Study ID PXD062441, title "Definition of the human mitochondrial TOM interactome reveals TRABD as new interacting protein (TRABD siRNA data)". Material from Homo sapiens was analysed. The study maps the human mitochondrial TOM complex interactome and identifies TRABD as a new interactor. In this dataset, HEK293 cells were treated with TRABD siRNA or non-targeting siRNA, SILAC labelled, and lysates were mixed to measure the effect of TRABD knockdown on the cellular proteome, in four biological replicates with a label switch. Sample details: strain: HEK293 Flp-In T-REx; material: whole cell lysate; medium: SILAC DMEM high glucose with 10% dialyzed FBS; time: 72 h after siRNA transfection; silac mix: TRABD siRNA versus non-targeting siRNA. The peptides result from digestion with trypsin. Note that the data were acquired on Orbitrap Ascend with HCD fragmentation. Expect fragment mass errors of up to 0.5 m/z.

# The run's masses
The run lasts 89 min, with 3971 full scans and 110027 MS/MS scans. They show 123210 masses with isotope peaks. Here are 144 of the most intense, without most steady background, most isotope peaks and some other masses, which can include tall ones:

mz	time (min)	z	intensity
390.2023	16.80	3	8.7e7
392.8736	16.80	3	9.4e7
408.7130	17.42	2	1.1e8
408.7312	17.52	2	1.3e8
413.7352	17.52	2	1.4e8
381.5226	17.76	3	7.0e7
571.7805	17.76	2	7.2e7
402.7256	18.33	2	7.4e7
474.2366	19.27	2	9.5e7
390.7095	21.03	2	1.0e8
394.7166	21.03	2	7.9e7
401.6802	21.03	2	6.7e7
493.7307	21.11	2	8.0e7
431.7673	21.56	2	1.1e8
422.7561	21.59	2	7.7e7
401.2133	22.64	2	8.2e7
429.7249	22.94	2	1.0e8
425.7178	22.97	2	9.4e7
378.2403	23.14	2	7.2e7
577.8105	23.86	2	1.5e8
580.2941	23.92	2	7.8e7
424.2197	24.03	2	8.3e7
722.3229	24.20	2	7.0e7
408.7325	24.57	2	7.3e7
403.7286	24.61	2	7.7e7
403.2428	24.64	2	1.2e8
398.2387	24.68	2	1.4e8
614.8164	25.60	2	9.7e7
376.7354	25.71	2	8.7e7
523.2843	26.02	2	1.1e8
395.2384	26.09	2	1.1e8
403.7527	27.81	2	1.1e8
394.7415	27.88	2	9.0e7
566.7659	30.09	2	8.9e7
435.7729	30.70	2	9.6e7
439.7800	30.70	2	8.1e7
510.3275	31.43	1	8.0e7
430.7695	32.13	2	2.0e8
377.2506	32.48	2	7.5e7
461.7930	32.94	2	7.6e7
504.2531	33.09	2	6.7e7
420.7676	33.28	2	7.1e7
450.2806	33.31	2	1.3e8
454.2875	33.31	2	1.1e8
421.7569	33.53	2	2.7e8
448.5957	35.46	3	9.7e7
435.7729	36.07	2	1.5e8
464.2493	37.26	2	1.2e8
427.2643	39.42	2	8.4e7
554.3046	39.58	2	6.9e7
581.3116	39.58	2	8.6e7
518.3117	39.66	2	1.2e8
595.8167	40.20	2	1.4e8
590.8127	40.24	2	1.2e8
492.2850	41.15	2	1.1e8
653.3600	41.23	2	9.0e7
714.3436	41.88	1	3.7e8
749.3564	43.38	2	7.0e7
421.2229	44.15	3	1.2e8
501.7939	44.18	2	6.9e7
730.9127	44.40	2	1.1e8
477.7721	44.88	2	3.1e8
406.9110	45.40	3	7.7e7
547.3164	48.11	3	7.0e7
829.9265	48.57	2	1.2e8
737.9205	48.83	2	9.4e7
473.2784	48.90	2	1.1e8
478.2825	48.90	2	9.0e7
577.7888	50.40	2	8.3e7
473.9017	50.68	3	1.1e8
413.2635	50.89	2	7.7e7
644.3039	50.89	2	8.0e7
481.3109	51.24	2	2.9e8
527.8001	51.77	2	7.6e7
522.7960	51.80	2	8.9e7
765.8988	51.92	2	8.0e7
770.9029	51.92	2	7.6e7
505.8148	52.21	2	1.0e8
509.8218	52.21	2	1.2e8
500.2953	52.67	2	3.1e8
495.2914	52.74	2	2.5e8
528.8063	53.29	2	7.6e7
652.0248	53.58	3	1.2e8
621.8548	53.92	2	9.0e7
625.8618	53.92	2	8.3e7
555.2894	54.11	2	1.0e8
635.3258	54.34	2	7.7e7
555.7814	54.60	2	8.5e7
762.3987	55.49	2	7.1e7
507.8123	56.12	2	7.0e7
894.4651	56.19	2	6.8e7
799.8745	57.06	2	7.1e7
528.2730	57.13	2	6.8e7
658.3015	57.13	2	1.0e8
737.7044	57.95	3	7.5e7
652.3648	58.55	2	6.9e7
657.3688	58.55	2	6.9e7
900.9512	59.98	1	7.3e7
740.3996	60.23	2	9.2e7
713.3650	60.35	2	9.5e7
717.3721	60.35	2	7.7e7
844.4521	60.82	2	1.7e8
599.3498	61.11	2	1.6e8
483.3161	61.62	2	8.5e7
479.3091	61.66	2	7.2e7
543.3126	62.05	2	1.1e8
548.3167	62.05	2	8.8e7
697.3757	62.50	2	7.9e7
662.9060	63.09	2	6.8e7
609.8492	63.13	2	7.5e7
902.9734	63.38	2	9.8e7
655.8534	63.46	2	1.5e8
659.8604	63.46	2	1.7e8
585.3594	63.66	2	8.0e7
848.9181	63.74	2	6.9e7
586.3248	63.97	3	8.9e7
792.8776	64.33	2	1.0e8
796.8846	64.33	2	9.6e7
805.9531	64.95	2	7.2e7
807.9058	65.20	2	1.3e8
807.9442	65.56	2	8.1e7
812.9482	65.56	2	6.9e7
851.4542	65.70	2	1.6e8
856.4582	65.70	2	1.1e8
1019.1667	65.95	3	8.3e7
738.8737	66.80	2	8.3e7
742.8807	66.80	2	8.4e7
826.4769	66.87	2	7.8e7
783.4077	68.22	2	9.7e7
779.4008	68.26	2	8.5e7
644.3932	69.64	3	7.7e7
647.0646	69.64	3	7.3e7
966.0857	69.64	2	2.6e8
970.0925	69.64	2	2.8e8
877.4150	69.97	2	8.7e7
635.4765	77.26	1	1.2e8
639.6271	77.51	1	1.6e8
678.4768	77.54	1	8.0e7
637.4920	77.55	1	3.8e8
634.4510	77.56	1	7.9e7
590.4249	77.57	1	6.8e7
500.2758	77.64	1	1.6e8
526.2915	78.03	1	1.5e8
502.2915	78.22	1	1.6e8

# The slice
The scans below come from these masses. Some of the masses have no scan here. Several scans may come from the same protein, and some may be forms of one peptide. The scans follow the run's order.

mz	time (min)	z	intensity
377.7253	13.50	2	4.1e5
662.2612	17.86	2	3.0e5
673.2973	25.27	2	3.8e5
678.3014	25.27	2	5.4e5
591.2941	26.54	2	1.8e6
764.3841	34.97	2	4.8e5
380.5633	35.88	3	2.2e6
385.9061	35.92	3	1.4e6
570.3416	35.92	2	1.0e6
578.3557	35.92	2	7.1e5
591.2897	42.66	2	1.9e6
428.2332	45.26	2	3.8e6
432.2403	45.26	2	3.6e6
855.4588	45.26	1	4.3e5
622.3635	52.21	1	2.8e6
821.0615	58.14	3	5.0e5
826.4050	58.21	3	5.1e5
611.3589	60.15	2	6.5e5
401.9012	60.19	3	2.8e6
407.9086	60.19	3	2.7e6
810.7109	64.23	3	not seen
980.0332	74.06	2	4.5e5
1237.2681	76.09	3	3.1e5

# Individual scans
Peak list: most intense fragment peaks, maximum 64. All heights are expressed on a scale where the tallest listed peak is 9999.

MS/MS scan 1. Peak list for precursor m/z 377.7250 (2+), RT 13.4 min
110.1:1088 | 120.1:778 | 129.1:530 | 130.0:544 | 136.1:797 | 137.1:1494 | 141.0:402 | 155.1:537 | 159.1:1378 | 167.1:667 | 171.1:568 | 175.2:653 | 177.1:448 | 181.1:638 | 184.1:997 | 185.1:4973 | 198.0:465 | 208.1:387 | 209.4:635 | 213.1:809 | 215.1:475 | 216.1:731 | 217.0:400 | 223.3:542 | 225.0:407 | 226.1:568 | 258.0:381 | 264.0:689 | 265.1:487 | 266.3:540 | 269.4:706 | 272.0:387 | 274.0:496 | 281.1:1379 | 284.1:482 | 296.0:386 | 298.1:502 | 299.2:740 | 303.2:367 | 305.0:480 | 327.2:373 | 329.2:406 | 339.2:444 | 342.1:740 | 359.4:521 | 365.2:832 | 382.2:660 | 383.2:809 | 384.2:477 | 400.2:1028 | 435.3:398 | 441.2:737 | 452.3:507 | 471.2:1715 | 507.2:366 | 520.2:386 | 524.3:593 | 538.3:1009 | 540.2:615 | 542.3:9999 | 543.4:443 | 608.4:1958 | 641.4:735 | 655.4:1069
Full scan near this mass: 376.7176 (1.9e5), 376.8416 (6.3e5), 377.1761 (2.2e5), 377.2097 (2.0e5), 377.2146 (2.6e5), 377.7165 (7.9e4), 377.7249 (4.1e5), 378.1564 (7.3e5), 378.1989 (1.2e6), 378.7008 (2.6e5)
Peaks accounted for: 185.1: y1 +R[Label:13C(6)15N(4)] | 299.2: y2 +N | 400.2: y3 +T | 471.2: y4 +A | 542.3: y5 +A | 655.4: y6 +I | 213.1: b2 +VI | 284.1: b3 +A | 167.1: y1-18 | 281.1: y2-18 | 382.2: y3-18 | 383.2: y3-17 | 524.3: y5-18 | 543.4: y5 iso1
Candidates:
1. VIAATNR[Label:13C(6)15N(4)] [99%]

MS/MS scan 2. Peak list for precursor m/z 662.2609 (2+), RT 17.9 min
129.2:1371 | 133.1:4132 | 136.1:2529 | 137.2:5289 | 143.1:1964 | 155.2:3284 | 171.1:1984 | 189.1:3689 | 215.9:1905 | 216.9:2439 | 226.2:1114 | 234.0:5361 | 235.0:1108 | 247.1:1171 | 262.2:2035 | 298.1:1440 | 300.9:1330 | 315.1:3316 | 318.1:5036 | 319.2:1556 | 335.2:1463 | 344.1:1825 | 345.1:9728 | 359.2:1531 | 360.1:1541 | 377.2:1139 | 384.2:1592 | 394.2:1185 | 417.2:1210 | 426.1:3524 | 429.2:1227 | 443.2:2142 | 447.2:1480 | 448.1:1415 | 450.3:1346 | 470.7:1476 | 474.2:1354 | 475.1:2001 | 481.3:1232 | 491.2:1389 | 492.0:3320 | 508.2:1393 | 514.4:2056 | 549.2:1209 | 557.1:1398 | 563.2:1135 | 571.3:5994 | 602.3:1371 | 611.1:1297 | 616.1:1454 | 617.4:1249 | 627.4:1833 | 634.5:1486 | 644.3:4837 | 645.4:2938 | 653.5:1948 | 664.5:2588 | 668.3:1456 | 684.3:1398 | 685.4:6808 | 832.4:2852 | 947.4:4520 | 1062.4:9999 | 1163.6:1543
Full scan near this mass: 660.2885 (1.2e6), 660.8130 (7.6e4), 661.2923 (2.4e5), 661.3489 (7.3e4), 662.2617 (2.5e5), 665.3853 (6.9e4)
Peaks accounted for: 155.2: y1 +K[Label:13C(6)15N(2)] | 315.1: y2 +C[Carbamidomethyl] | 443.2: y3 +Q | 514.4: y4 +A | 571.3: y5 +G | 685.4: y6 +N | 832.4: y7 +F | 947.4: y8 +D | 1062.4: y9 +D | 1163.6: y10 +T | 262.2: b2 +C[Carbamidomethyl]T | 377.2: b3 +D | 492.0: b4 +D | 137.2: y1-18 | 298.1: y2-17 | 668.3: y6-17 | 359.2: b3-18 | 474.2: b4-18 | 133.1: a1 | 234.0: a2 | 653.5: precursor-18^2+
Candidates:
1. C[Carbamidomethyl]TDDFNGAQC[Carbamidomethyl]K[Label:13C(6)15N(2)] [99%]

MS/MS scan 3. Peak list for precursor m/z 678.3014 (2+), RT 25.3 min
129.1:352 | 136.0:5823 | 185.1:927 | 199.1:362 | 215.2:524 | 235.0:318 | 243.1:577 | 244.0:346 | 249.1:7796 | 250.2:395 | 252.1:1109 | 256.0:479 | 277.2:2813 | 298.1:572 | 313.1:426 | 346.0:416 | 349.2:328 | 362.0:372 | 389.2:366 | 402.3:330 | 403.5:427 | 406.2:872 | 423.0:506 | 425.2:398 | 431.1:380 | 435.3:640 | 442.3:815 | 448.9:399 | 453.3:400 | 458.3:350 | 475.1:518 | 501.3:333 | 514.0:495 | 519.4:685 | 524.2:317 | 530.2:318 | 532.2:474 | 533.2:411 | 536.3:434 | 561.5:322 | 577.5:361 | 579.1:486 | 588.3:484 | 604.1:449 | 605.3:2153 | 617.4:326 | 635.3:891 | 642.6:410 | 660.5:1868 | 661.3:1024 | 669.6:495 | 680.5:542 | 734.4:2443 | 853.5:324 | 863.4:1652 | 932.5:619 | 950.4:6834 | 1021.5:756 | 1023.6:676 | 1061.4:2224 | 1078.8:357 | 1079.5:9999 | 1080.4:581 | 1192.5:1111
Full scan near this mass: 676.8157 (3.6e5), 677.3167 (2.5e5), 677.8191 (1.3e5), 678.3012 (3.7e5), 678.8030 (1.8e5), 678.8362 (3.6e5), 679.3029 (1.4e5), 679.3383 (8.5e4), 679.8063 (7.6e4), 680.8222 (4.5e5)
Peaks accounted for: 185.1: y1 +R[Label:13C(6)15N(4)] | 442.3: y3 +QE | 605.3: y4 +Y | 734.4: y5 +E | 863.4: y6 +E | 950.4: y7 +S | 1079.5: y8 +E | 1192.5: y9 +L | 277.2: b2 +YL | 406.2: b3 +E | 425.2: y3-17 | 932.5: y7-18 | 1061.4: y8-18 | 249.1: a2 | 1080.4: y8 iso1
Candidates:
1. YLESEEYQER[Label:13C(6)15N(4)] [99%]

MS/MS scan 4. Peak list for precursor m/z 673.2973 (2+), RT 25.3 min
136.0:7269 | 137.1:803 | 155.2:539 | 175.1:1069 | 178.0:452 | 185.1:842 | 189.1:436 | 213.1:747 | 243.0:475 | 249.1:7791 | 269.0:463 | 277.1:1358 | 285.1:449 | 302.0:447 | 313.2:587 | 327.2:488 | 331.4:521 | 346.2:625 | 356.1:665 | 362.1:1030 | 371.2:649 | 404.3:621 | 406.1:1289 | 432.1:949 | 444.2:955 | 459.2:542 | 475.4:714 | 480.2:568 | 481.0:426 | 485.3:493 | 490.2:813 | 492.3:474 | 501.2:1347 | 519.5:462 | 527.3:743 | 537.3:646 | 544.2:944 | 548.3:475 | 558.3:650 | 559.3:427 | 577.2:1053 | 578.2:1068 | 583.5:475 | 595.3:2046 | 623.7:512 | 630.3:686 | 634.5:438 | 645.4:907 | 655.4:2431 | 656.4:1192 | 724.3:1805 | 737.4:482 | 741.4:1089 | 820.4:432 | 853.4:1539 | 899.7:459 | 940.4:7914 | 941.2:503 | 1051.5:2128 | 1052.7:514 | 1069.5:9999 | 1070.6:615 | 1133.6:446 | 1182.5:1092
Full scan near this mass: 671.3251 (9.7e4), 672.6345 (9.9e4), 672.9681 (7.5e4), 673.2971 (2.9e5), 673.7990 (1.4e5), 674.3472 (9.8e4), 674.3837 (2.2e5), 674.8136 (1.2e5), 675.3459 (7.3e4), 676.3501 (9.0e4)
Relative to scan 3, the neutral mass is about 10.01 Da lighter. The peaks in common include scan 3's b2 and b3. Shifted by that mass: that scan's y1 to 175.1, y3 to 432.1, y4 to 595.3, y5 to 724.3, y6 to 853.4.
Peaks accounted for: 175.1: y1 +R | 432.1: y3 +QE | 595.3: y4 +Y | 724.3: y5 +E | 853.4: y6 +E | 940.4: y7 +S | 1069.5: y8 +E | 1182.5: y9 +L | 277.1: b2 +YL | 406.1: b3 +E | 577.2: y4-18 | 578.2: y4-17 | 1051.5: y8-18 | 475.4: b4-18 | 249.1: a2 | 941.2: y7 iso1 | 1070.6: y8 iso1
Candidates:
1. YLESEEYQER [99%]

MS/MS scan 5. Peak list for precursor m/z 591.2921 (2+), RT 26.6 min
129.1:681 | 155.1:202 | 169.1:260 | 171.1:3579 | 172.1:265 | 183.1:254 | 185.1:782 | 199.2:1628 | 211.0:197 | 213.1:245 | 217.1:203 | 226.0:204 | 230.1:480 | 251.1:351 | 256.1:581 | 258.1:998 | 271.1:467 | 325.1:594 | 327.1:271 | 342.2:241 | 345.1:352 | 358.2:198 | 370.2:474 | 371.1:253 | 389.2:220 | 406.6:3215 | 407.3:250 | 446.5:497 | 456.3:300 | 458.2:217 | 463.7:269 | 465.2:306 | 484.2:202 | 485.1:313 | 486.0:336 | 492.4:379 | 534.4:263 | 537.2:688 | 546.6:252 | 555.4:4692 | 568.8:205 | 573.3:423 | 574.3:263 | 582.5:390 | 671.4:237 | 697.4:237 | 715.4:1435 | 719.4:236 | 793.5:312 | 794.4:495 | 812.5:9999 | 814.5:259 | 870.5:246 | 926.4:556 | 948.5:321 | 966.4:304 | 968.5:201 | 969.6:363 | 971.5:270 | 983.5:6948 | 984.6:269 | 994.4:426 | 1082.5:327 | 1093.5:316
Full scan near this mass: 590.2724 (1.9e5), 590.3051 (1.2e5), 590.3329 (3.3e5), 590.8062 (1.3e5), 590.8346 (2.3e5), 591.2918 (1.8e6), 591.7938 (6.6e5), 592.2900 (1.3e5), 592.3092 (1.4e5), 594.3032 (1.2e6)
Peaks accounted for: 185.1: y1 +R[Label:13C(6)15N(4)] | 345.1: y2 +C[Carbamidomethyl] | 458.2: y3 +I | 555.4: y4 +P | 715.4: y5 +C[Carbamidomethyl] | 812.5: y6 +P | 406.6: y6^2+ | 926.4: y7 +N | 983.5: y8 +G | 1082.5: y9 +V | 199.2: b2 +VV | 256.1: b3 +G | 370.2: b4 +N | 537.2: y4-18 | 966.4: y8-17 | 171.1: a2 | 342.2: a4 | 984.6: y8 iso1
Candidates:
1. VVGNPC[Carbamidomethyl]PIC[Carbamidomethyl]R[Label:13C(6)15N(4)] [99%]

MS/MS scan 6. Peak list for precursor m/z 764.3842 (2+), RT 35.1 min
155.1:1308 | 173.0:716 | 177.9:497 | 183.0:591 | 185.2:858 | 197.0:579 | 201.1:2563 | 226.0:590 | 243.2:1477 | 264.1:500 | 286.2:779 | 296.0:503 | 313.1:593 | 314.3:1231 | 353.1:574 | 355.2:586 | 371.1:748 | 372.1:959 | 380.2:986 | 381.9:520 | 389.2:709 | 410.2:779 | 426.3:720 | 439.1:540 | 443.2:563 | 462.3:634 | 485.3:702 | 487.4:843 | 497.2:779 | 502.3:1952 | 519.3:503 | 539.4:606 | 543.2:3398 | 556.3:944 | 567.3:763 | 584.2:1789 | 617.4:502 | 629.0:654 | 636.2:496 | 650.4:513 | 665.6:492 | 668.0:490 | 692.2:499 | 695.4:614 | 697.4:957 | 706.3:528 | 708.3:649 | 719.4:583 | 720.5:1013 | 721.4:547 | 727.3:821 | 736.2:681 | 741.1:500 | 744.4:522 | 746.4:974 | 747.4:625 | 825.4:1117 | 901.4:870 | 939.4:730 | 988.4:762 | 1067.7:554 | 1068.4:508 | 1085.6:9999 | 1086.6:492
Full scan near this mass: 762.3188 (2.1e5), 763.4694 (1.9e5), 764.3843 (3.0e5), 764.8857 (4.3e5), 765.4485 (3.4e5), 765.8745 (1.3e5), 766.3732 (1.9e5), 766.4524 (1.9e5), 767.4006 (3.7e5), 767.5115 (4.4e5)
Peaks accounted for: 389.2: y3 +QNK | 502.3: y4 +I | 901.4: y8 | 988.4: y9 +S | 1085.6: y10 +P | 543.2: y10^2+ | 201.1: b2 +EA | 314.3: b3 +L | 443.2: b4 +E | 243.2: y2-18 | 485.3: y4-17 | 697.4: y6-18 | 1067.7: y10-18 | 183.0: b2-18 | 173.0: a2 | 286.2: a3 | 1086.6: y10 iso1
Candidates:
1. EALEPSGENVIQNK [99%]

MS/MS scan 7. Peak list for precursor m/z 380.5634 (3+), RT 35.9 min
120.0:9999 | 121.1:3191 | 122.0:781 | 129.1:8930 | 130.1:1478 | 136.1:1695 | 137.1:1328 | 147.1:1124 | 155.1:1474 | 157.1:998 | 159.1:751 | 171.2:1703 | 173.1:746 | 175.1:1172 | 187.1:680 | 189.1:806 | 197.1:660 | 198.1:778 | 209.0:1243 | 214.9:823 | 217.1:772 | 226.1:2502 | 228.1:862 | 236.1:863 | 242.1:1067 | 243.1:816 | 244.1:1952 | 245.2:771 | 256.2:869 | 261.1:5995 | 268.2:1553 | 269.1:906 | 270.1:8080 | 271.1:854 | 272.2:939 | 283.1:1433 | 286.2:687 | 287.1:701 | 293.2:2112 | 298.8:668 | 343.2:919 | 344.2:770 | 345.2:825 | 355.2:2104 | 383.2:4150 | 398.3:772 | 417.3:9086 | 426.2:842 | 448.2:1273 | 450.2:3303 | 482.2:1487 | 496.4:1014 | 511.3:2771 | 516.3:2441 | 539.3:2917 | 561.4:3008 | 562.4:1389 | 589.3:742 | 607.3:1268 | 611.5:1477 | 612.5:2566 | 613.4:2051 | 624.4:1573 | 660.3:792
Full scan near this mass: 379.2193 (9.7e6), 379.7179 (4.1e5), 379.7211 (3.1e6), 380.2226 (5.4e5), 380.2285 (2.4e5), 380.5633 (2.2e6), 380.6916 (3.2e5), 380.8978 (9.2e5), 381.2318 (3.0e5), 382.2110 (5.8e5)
Peaks accounted for: 147.1: y1 +K | 261.1: y2 +N | 417.3: y4 +GV | 516.3: y5 +V | 450.2: y9^2+ | 511.3: b5 | 256.2: b5^2+ | 624.4: b6 +L | 129.1: y1-18 | 244.1: y2-17 | 343.2: y3-17 or y10^3+
Candidates:
1. LKPGDLVGVNK [99%]

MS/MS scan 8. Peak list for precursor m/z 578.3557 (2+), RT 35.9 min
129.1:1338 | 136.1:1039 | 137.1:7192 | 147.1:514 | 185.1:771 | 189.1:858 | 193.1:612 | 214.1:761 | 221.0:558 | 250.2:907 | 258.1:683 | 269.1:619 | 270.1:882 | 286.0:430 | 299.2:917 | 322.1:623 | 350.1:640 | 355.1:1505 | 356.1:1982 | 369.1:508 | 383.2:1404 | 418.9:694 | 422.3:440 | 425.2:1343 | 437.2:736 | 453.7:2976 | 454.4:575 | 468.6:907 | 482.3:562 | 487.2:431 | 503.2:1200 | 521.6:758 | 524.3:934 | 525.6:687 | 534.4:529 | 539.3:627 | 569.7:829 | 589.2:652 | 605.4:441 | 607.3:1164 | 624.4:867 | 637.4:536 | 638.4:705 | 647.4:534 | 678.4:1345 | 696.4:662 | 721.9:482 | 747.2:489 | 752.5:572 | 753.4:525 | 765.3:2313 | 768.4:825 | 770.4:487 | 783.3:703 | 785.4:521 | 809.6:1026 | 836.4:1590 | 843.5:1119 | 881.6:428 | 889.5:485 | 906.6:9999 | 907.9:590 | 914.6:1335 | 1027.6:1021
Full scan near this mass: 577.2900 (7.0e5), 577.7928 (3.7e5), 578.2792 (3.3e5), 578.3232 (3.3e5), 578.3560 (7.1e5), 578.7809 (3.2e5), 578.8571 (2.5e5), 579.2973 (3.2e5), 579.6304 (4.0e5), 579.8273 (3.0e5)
Peaks accounted for: 269.1: y2 +NK[Label:13C(6)15N(2)] | 425.2: y4 +GV | 524.3: y5 +V | 637.4: y6 +L | 752.5: y7 +D | 809.6: y8 +G | 906.6: y9 +P | 453.7: y9^2+ | 250.2: b2 +LK[Label:13C(6)15N(2)] | 137.1: y1-18 | 889.5: y9-17 | 770.4: b8-18 | 569.7: precursor-18^2+
Candidates:
1. LK[Label:13C(6)15N(2)]PGDLVGVNK[Label:13C(6)15N(2)] [99%]

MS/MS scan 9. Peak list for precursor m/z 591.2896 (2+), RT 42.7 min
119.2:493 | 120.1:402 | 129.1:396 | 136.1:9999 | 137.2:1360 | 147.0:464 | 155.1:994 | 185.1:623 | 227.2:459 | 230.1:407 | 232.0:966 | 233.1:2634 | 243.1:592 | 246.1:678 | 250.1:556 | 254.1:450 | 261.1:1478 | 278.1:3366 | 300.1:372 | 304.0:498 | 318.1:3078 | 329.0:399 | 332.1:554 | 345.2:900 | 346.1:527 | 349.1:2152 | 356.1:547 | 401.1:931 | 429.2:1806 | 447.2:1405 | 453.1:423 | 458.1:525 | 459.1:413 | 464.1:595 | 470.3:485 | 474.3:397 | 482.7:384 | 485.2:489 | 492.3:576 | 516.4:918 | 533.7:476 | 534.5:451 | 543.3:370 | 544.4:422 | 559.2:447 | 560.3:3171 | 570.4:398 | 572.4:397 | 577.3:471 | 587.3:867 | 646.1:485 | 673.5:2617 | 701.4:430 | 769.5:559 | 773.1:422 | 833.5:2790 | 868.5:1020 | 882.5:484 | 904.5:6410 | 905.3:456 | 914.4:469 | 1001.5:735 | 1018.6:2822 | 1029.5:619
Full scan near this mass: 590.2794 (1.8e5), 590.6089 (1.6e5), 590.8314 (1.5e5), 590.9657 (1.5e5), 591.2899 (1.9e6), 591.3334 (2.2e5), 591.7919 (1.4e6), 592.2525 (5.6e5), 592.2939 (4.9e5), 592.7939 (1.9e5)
Peaks accounted for: 155.1: y1 +K[Label:13C(6)15N(2)] | 318.1: y2 +Y | 447.2: y3 +E | 560.3: y4 +L | 673.5: y5 +I | 833.5: y6 +C[Carbamidomethyl] | 904.5: y7 +A | 1018.6: y8 +N | 278.1: b2 +YN | 349.1: b3 +A | 300.1: y2-18 | 429.2: y3-18 | 543.3: y4-17 | 1001.5: y8-17 | 261.1: b2-17 | 332.1: b3-17 | 250.1: a2
Candidates:
1. YNAC[Carbamidomethyl]ILEYK[Label:13C(6)15N(2)] [99%]

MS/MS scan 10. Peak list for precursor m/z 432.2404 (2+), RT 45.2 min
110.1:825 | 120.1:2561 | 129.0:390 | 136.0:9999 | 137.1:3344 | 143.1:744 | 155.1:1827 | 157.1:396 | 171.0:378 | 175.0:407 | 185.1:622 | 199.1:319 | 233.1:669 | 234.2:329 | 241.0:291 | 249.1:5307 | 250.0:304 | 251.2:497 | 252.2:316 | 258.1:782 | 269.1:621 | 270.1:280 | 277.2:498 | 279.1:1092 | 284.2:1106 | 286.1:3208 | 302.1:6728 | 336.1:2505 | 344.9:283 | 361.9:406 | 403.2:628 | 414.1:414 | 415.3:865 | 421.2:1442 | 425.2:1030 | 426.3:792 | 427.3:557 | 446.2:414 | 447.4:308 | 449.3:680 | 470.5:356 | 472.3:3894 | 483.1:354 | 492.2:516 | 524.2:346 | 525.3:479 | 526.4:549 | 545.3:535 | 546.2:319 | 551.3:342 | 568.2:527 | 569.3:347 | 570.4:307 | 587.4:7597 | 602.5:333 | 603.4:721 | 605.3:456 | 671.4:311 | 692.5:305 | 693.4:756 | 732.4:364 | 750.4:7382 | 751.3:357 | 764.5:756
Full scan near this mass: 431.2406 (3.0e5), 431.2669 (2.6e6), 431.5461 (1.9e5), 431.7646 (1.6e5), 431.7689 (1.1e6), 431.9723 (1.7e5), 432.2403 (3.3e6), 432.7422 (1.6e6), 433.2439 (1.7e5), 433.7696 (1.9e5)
Peaks accounted for: 155.1: y1 +K[Label:13C(6)15N(2)] | 302.1: y2 +F | 415.3: y3 +L | 472.3: y4 +G | 587.4: y5 +D | 750.4: y6 +Y | 277.2: b2 +LY | 449.3: b4 +DG | 284.2: y2-18 | 732.4: y6-18 | 249.1: a2 | 421.2: a4 | 120.1: F immonium | 136.0: Y immonium | 751.3: y6 iso1
Candidates:
1. LYDGLFK[Label:13C(6)15N(2)] [99%]

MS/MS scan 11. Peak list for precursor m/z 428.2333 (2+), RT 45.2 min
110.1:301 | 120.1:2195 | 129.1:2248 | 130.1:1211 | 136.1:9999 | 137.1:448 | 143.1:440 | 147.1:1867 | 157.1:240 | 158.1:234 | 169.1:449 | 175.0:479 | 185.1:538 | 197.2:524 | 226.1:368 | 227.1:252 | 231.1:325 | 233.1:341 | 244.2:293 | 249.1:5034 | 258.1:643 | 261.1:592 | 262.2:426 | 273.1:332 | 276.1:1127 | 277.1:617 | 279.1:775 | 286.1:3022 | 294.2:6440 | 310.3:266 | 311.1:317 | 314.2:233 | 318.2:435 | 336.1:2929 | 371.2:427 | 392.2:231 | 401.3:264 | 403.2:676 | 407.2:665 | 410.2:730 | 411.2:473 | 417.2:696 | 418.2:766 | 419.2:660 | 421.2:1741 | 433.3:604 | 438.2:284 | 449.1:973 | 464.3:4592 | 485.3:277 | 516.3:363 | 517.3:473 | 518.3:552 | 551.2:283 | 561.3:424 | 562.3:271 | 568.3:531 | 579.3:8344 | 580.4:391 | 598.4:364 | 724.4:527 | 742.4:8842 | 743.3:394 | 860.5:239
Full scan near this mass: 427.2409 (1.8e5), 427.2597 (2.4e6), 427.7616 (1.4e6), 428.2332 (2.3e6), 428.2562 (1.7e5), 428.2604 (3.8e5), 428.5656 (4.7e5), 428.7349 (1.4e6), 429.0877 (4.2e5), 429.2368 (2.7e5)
Relative to scan 10, the neutral mass is about 8.01 Da lighter. Shared peaks include scan 10's b4. Moved by the same mass: scan 10's y1 to 147.1, y2 to 294.2, y3 to 407.2, y4 to 464.3, y5 to 579.3.
Peaks accounted for: 147.1: y1 +K | 294.2: y2 +F | 407.2: y3 +L | 464.3: y4 +G | 579.3: y5 +D | 742.4: y6 +Y | 392.2: b3 +LYD | 449.1: b4 +G | 129.1: y1-18 | 276.1: y2-18 | 561.3: y5-18 | 724.4: y6-18 | 249.1: a2 | 421.2: a4 | 120.1: F immonium | 136.1: Y immonium | 580.4: y5 iso1 | 743.3: y6 iso1
Candidates:
1. LYDGLFK [99%]

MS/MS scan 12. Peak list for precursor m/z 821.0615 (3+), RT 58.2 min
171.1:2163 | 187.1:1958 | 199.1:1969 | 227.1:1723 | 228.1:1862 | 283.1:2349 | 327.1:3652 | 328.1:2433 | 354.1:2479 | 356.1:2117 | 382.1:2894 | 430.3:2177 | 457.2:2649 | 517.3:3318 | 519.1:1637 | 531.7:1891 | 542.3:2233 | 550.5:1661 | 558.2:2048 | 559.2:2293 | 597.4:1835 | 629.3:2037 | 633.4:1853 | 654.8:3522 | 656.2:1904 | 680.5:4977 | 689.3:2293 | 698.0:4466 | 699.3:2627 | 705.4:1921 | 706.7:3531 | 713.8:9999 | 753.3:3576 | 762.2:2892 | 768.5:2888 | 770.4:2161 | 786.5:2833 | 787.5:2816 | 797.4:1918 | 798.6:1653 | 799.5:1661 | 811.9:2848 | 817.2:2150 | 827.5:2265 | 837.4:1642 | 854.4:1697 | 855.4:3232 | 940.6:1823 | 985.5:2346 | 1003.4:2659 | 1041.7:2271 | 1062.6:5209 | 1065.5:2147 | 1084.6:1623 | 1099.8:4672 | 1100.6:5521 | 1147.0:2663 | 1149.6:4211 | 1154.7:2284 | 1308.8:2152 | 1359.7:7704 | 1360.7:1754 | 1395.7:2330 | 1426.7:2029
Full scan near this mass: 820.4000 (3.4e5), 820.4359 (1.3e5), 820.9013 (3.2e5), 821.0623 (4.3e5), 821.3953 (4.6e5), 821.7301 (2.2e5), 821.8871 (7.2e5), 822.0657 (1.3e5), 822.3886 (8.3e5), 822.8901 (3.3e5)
Peaks accounted for: 430.3: y3 +PWK | 559.2: y4 +E | 1062.6: y8 | 531.7: y8^2+ | 1149.6: y9 +S | 1359.7: y11 +PI | 680.5: y11^2+ | 817.2: y14^2+ +SSV | 1147.0: y20^2+ | 629.3: b6 | 1003.4: b10 | 542.3: y4-17 | 985.5: b10-18 | 228.1: a3 | 1360.7: y11 iso1
Candidates:
1. APSEEDSLSSVPISPYKDEPWK [90%]

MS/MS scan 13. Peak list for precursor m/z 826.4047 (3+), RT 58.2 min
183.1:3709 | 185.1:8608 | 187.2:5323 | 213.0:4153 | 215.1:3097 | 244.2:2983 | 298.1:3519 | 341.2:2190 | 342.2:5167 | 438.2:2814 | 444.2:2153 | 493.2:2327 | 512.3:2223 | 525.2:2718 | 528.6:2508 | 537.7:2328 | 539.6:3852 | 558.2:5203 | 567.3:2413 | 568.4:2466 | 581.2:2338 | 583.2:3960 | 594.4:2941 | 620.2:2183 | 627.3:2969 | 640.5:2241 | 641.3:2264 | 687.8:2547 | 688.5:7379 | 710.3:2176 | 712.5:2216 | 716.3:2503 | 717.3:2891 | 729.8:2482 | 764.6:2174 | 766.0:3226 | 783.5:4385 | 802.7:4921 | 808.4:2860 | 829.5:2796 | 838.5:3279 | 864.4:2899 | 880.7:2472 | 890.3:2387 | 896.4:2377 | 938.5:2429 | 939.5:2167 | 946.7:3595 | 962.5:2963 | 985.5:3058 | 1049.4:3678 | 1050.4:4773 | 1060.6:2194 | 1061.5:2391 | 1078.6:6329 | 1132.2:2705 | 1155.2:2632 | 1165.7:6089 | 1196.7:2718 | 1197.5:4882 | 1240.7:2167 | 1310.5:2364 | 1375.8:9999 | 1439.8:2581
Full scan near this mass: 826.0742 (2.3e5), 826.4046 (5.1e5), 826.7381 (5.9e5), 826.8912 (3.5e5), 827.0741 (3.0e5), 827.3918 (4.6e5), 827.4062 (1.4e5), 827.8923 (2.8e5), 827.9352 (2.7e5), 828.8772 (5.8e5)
Against scan 12, this peptide measures about 16.03 Da heavier. Moved by the same mass, divided by the ion's charge: that scan's y8 to 1078.6, y9 to 1165.7, y11 to 1375.8, y11^2+ to 688.5, y20^2+ to 1155.2.
Peaks accounted for: 341.2: y2 +WK[Label:13C(6)15N(2)] | 438.2: y3 +P | 567.3: y4 +E | 1078.6: y8 | 1165.7: y9 +S | 1375.8: y11 +PI | 688.5: y11^2+ | 1155.2: y20^2+ | 716.3: b7 | 829.5: b8 +L | 1061.5: y8-17 | 985.5: b10-18
Candidates:
1. APSEEDSLSSVPISPYK[Label:13C(6)15N(2)]DEPWK[Label:13C(6)15N(2)] [90%]

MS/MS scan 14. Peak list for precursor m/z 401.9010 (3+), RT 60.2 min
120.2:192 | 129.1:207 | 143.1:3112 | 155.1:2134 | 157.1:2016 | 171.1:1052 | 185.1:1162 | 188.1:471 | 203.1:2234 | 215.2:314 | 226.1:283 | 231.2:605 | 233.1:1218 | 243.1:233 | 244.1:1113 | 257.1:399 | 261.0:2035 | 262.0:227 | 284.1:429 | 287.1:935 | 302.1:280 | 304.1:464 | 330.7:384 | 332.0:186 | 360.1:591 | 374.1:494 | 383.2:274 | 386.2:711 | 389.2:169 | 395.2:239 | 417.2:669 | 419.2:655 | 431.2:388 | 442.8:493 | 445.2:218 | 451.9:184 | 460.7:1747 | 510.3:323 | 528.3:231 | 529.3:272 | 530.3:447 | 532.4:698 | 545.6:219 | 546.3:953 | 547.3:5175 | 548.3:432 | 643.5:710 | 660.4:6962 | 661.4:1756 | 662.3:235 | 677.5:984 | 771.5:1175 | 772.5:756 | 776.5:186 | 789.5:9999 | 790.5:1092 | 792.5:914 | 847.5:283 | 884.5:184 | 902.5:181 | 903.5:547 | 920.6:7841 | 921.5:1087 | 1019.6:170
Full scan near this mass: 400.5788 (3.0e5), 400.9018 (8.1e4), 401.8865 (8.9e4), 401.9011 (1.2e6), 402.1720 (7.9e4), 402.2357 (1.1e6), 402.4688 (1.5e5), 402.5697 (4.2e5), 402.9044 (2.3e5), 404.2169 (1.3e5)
Peaks accounted for: 244.1: y2 +PK | 547.3: y4 +FR | 660.4: y5 +L | 330.7: y5^2+ | 789.5: y6 +E | 395.2: y6^2+ | 920.6: y7 +M | 460.7: y7^2+ | 1019.6: y8 +V | 510.3: y8^2+ | 546.3: y9^2+ +A | 185.1: b2 +IA | 284.1: b3 +V | 129.1: y1-18 | 226.1: y2-18 | 530.3: y4-17 | 643.5: y5-17 | 771.5: y6-18 | 903.5: y7-17 | 157.1: a2 | 548.3: y4 iso1 | 661.4: y5 iso1 | 790.5: y6 iso1 | 921.5: y7 iso1
Candidates:
1. IAVMELFRPK [99%]

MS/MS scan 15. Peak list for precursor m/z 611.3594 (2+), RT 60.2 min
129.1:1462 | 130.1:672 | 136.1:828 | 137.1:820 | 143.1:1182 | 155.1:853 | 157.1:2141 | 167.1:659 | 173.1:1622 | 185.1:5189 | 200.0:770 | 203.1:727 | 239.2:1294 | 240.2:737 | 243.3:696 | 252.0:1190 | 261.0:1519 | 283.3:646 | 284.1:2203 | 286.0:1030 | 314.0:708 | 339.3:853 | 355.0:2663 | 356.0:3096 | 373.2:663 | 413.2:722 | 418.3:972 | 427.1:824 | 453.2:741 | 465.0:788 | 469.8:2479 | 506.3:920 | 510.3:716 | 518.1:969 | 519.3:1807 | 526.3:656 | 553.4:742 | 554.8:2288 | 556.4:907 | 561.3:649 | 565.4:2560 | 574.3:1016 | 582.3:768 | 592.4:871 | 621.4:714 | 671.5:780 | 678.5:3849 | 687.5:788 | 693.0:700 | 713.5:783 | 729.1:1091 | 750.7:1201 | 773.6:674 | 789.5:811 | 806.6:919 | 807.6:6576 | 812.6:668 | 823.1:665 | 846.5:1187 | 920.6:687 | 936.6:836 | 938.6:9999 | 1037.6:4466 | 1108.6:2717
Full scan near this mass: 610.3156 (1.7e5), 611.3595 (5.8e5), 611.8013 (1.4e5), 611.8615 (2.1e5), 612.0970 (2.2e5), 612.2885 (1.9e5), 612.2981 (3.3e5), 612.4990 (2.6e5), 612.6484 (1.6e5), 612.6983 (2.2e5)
Against scan 14, the neutral mass is about 18.02 Da heavier. The peaks in common include that scan's b2 and b3. Shifted by that mass, divided by the ion's charge: that scan's y4 to 565.4, y5 to 678.5, y6 to 807.6, y7 to 938.6, y7^2+ to 469.8.
Peaks accounted for: 155.1: y1 +K[Label:13C(6)15N(2)] | 252.0: y2 +P | 418.3: y3 +R[Label:13C(6)15N(4)] | 565.4: y4 +F | 678.5: y5 +L | 807.6: y6 +E | 938.6: y7 +M | 469.8: y7^2+ | 1037.6: y8 +V | 519.3: y8^2+ | 1108.6: y9 +A | 554.8: y9^2+ | 185.1: b2 +IA | 284.1: b3 +V | 789.5: y6-18 | 920.6: y7-18 | 510.3: y8-18^2+ | 167.1: b2-18 | 526.3: b5-18 | 157.1: a2
Candidates:
1. IAVMELFR[Label:13C(6)15N(4)]PK[Label:13C(6)15N(2)] [99%]

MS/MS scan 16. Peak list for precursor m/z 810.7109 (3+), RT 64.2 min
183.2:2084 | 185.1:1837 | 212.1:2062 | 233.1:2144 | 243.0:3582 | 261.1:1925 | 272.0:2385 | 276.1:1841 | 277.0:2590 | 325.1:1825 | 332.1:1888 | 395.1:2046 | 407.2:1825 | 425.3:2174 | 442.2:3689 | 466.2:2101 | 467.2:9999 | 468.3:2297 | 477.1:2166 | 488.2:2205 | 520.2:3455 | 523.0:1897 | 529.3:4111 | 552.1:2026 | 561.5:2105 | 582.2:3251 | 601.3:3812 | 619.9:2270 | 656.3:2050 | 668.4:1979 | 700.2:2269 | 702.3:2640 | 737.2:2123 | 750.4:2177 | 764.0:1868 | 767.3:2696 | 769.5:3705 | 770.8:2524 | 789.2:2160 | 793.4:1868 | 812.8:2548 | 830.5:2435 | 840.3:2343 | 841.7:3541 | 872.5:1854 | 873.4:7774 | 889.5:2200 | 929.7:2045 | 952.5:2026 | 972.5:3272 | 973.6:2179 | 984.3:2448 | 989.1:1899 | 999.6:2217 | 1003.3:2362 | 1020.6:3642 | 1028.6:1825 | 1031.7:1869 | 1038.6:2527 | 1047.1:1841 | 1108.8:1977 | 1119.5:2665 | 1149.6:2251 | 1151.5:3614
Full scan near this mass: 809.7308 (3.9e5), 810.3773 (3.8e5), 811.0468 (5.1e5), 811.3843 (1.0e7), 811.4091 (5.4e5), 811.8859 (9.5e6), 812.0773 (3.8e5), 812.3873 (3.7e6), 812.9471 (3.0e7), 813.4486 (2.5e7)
Peaks accounted for: 185.1: y1 +R[Label:13C(6)15N(4)] | 467.2: y4 +PQG | 582.2: y5 +D | 873.4: y7 +YQ | 972.5: y8 +V | 1119.5: y9 +F | 261.1: b2 +FL | 840.3: b7 | 1151.5: b10 +PTI | 656.3: b11^2+ +C[Carbamidomethyl] | 233.1: a2 | 468.3: y4 iso1 | 973.6: y8 iso1
Candidates:
1. FLYGC[Carbamidomethyl]QAPTIC[Carbamidomethyl]FVYQDPQGR[Label:13C(6)15N(4)] [99%]

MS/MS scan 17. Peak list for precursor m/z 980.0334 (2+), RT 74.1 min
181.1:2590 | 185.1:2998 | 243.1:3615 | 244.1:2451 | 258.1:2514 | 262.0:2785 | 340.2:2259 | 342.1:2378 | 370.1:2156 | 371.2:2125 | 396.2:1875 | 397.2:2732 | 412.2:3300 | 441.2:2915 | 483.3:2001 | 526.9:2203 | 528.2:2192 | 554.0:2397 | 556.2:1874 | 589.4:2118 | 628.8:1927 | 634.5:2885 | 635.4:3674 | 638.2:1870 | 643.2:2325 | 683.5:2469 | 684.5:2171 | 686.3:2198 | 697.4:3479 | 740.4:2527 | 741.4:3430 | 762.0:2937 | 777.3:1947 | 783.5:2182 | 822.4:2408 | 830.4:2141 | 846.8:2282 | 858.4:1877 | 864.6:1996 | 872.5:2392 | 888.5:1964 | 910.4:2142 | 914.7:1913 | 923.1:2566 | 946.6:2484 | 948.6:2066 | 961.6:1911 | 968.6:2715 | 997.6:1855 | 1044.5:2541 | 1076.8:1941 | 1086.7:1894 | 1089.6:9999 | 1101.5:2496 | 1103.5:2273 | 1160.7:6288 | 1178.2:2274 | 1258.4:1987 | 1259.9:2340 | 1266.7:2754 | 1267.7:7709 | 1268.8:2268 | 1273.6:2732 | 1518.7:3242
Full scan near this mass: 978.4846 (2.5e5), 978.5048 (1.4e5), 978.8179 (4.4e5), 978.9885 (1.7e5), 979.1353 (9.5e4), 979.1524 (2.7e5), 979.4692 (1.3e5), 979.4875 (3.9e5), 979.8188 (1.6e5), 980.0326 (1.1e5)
Peaks accounted for: 185.1: y1 +R[Label:13C(6)15N(4)] | 397.2: y3 +IV | 1089.6: y9 | 1160.7: y10 +A | 1273.6: y11 +L | 1518.7: y13 +NM | 243.1: b2 +IE | 342.1: b3 +V | 441.2: b4 +V | 686.3: b6 +NM | 740.4: y6-18 | 741.4: y6-17
Candidates:
1. IEVVNMLAPYAVFDIVR[Label:13C(6)15N(4)] [99%]

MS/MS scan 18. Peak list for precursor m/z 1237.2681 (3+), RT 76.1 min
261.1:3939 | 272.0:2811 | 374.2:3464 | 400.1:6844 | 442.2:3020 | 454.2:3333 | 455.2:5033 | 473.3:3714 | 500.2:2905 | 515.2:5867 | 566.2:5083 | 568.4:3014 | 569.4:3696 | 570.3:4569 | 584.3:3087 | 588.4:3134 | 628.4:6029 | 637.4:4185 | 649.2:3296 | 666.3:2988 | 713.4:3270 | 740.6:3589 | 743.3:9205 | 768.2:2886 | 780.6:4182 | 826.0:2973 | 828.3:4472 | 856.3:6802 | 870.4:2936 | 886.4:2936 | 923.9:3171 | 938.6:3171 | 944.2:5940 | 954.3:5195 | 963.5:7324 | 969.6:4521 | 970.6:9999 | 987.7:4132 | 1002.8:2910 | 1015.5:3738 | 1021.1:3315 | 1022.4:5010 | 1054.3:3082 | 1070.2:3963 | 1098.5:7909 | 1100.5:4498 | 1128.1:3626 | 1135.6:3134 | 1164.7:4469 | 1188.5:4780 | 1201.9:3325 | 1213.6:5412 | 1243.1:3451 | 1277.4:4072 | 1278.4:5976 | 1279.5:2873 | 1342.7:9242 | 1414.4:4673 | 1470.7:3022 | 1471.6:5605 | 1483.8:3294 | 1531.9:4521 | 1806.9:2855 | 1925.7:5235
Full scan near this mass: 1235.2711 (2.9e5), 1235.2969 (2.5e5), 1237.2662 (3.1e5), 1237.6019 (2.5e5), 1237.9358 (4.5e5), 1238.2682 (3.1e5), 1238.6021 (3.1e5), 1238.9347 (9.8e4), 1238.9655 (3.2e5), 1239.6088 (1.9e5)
Peaks accounted for: 400.1: y3 +SQR[Label:13C(6)15N(4)] | 515.2: y4 +D | 628.4: y5 +L | 743.3: y6 +D | 856.3: y7 +I | 970.6: y8 +N | 1098.5: y10 +GA | 1213.6: y11 +D | 1471.6: y13 +EE | 1925.7: y17 | 963.5: y17^2+ | 1021.1: y18^2+ +D | 1128.1: y20^2+ +DV | 588.4: b5 | 987.7: b9 | 1100.5: b10 +I | 570.3: b5-18 | 870.4: b8-18 | 1342.7: b12 or y12
Candidates:
1. TLPYLVSNVIELLDVDPNDQEEDGANIDLDSQR[Label:13C(6)15N(4)] [99%]

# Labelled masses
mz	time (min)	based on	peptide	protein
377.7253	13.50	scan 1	VIAATNR[Label:13C(6)15N(4)]	PSMC3
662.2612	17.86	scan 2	C[Carbamidomethyl]TDDFNGAQC[Carbamidomethyl]K[Label:13C(6)15N(2)]	PSMC3
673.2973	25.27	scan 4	YLESEEYQER	MRPS18B
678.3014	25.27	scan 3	YLESEEYQER[Label:13C(6)15N(4)]	MRPS18B
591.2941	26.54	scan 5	VVGNPC[Carbamidomethyl]PIC[Carbamidomethyl]R[Label:13C(6)15N(4)]	MRPS18B
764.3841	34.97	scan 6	EALEPSGENVIQNK	ERLIN1
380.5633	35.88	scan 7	LKPGDLVGVNK	PSMC3
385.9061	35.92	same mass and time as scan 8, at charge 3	LK[Label:13C(6)15N(2)]PGDLVGVNK[Label:13C(6)15N(2)]	PSMC3
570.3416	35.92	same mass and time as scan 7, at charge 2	LKPGDLVGVNK	PSMC3
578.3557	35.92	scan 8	LK[Label:13C(6)15N(2)]PGDLVGVNK[Label:13C(6)15N(2)]	PSMC3
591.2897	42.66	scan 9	YNAC[Carbamidomethyl]ILEYK[Label:13C(6)15N(2)]	DDB1
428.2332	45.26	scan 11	LYDGLFK	DDB1
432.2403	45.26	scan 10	LYDGLFK[Label:13C(6)15N(2)]	DDB1
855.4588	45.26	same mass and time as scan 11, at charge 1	LYDGLFK	DDB1
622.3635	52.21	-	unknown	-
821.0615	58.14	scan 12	APSEEDSLSSVPISPYKDEPWK	MRPS18B
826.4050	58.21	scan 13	APSEEDSLSSVPISPYK[Label:13C(6)15N(2)]DEPWK[Label:13C(6)15N(2)]	MRPS18B
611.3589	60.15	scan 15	IAVMELFR[Label:13C(6)15N(4)]PK[Label:13C(6)15N(2)]	DDB1
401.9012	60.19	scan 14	IAVMELFRPK	DDB1
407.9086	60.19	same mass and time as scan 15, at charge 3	IAVMELFR[Label:13C(6)15N(4)]PK[Label:13C(6)15N(2)]	DDB1
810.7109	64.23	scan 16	FLYGC[Carbamidomethyl]QAPTIC[Carbamidomethyl]FVYQDPQGR[Label:13C(6)15N(4)]	DDB1
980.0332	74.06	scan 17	IEVVNMLAPYAVFDIVR[Label:13C(6)15N(4)]	ERLIN1
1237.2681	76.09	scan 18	TLPYLVSNVIELLDVDPNDQEEDGANIDLDSQR[Label:13C(6)15N(4)]	PSMC3

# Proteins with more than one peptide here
- Scans 1, 2, 7, 8 and 18: 4 peptides of 26S proteasome regulatory subunit 6A (PSMC3, P17980). These scans cover residues 85-117, 145-155, 328-334 and 387-397 of its 439 residues.
- Scans 3, 4, 5, 12 and 13: 3 peptides of Small ribosomal subunit protein mS40 (MRPS18B, Q9Y676). These scans cover residues 36-67 and 100-109 of its 258 residues.
- Scans 6 and 17: 2 peptides of Erlin-1 (ERLIN1, O75477). These scans cover residues 91-107 and 331-344 of its 348 residues.
- Scans 9, 10, 11, 14, 15 and 16: 4 peptides of DNA damage-binding protein 1 (DDB1, Q16531). These scans cover residues 61-70, 84-92, 135-141 and 169-188 of its 1140 residues.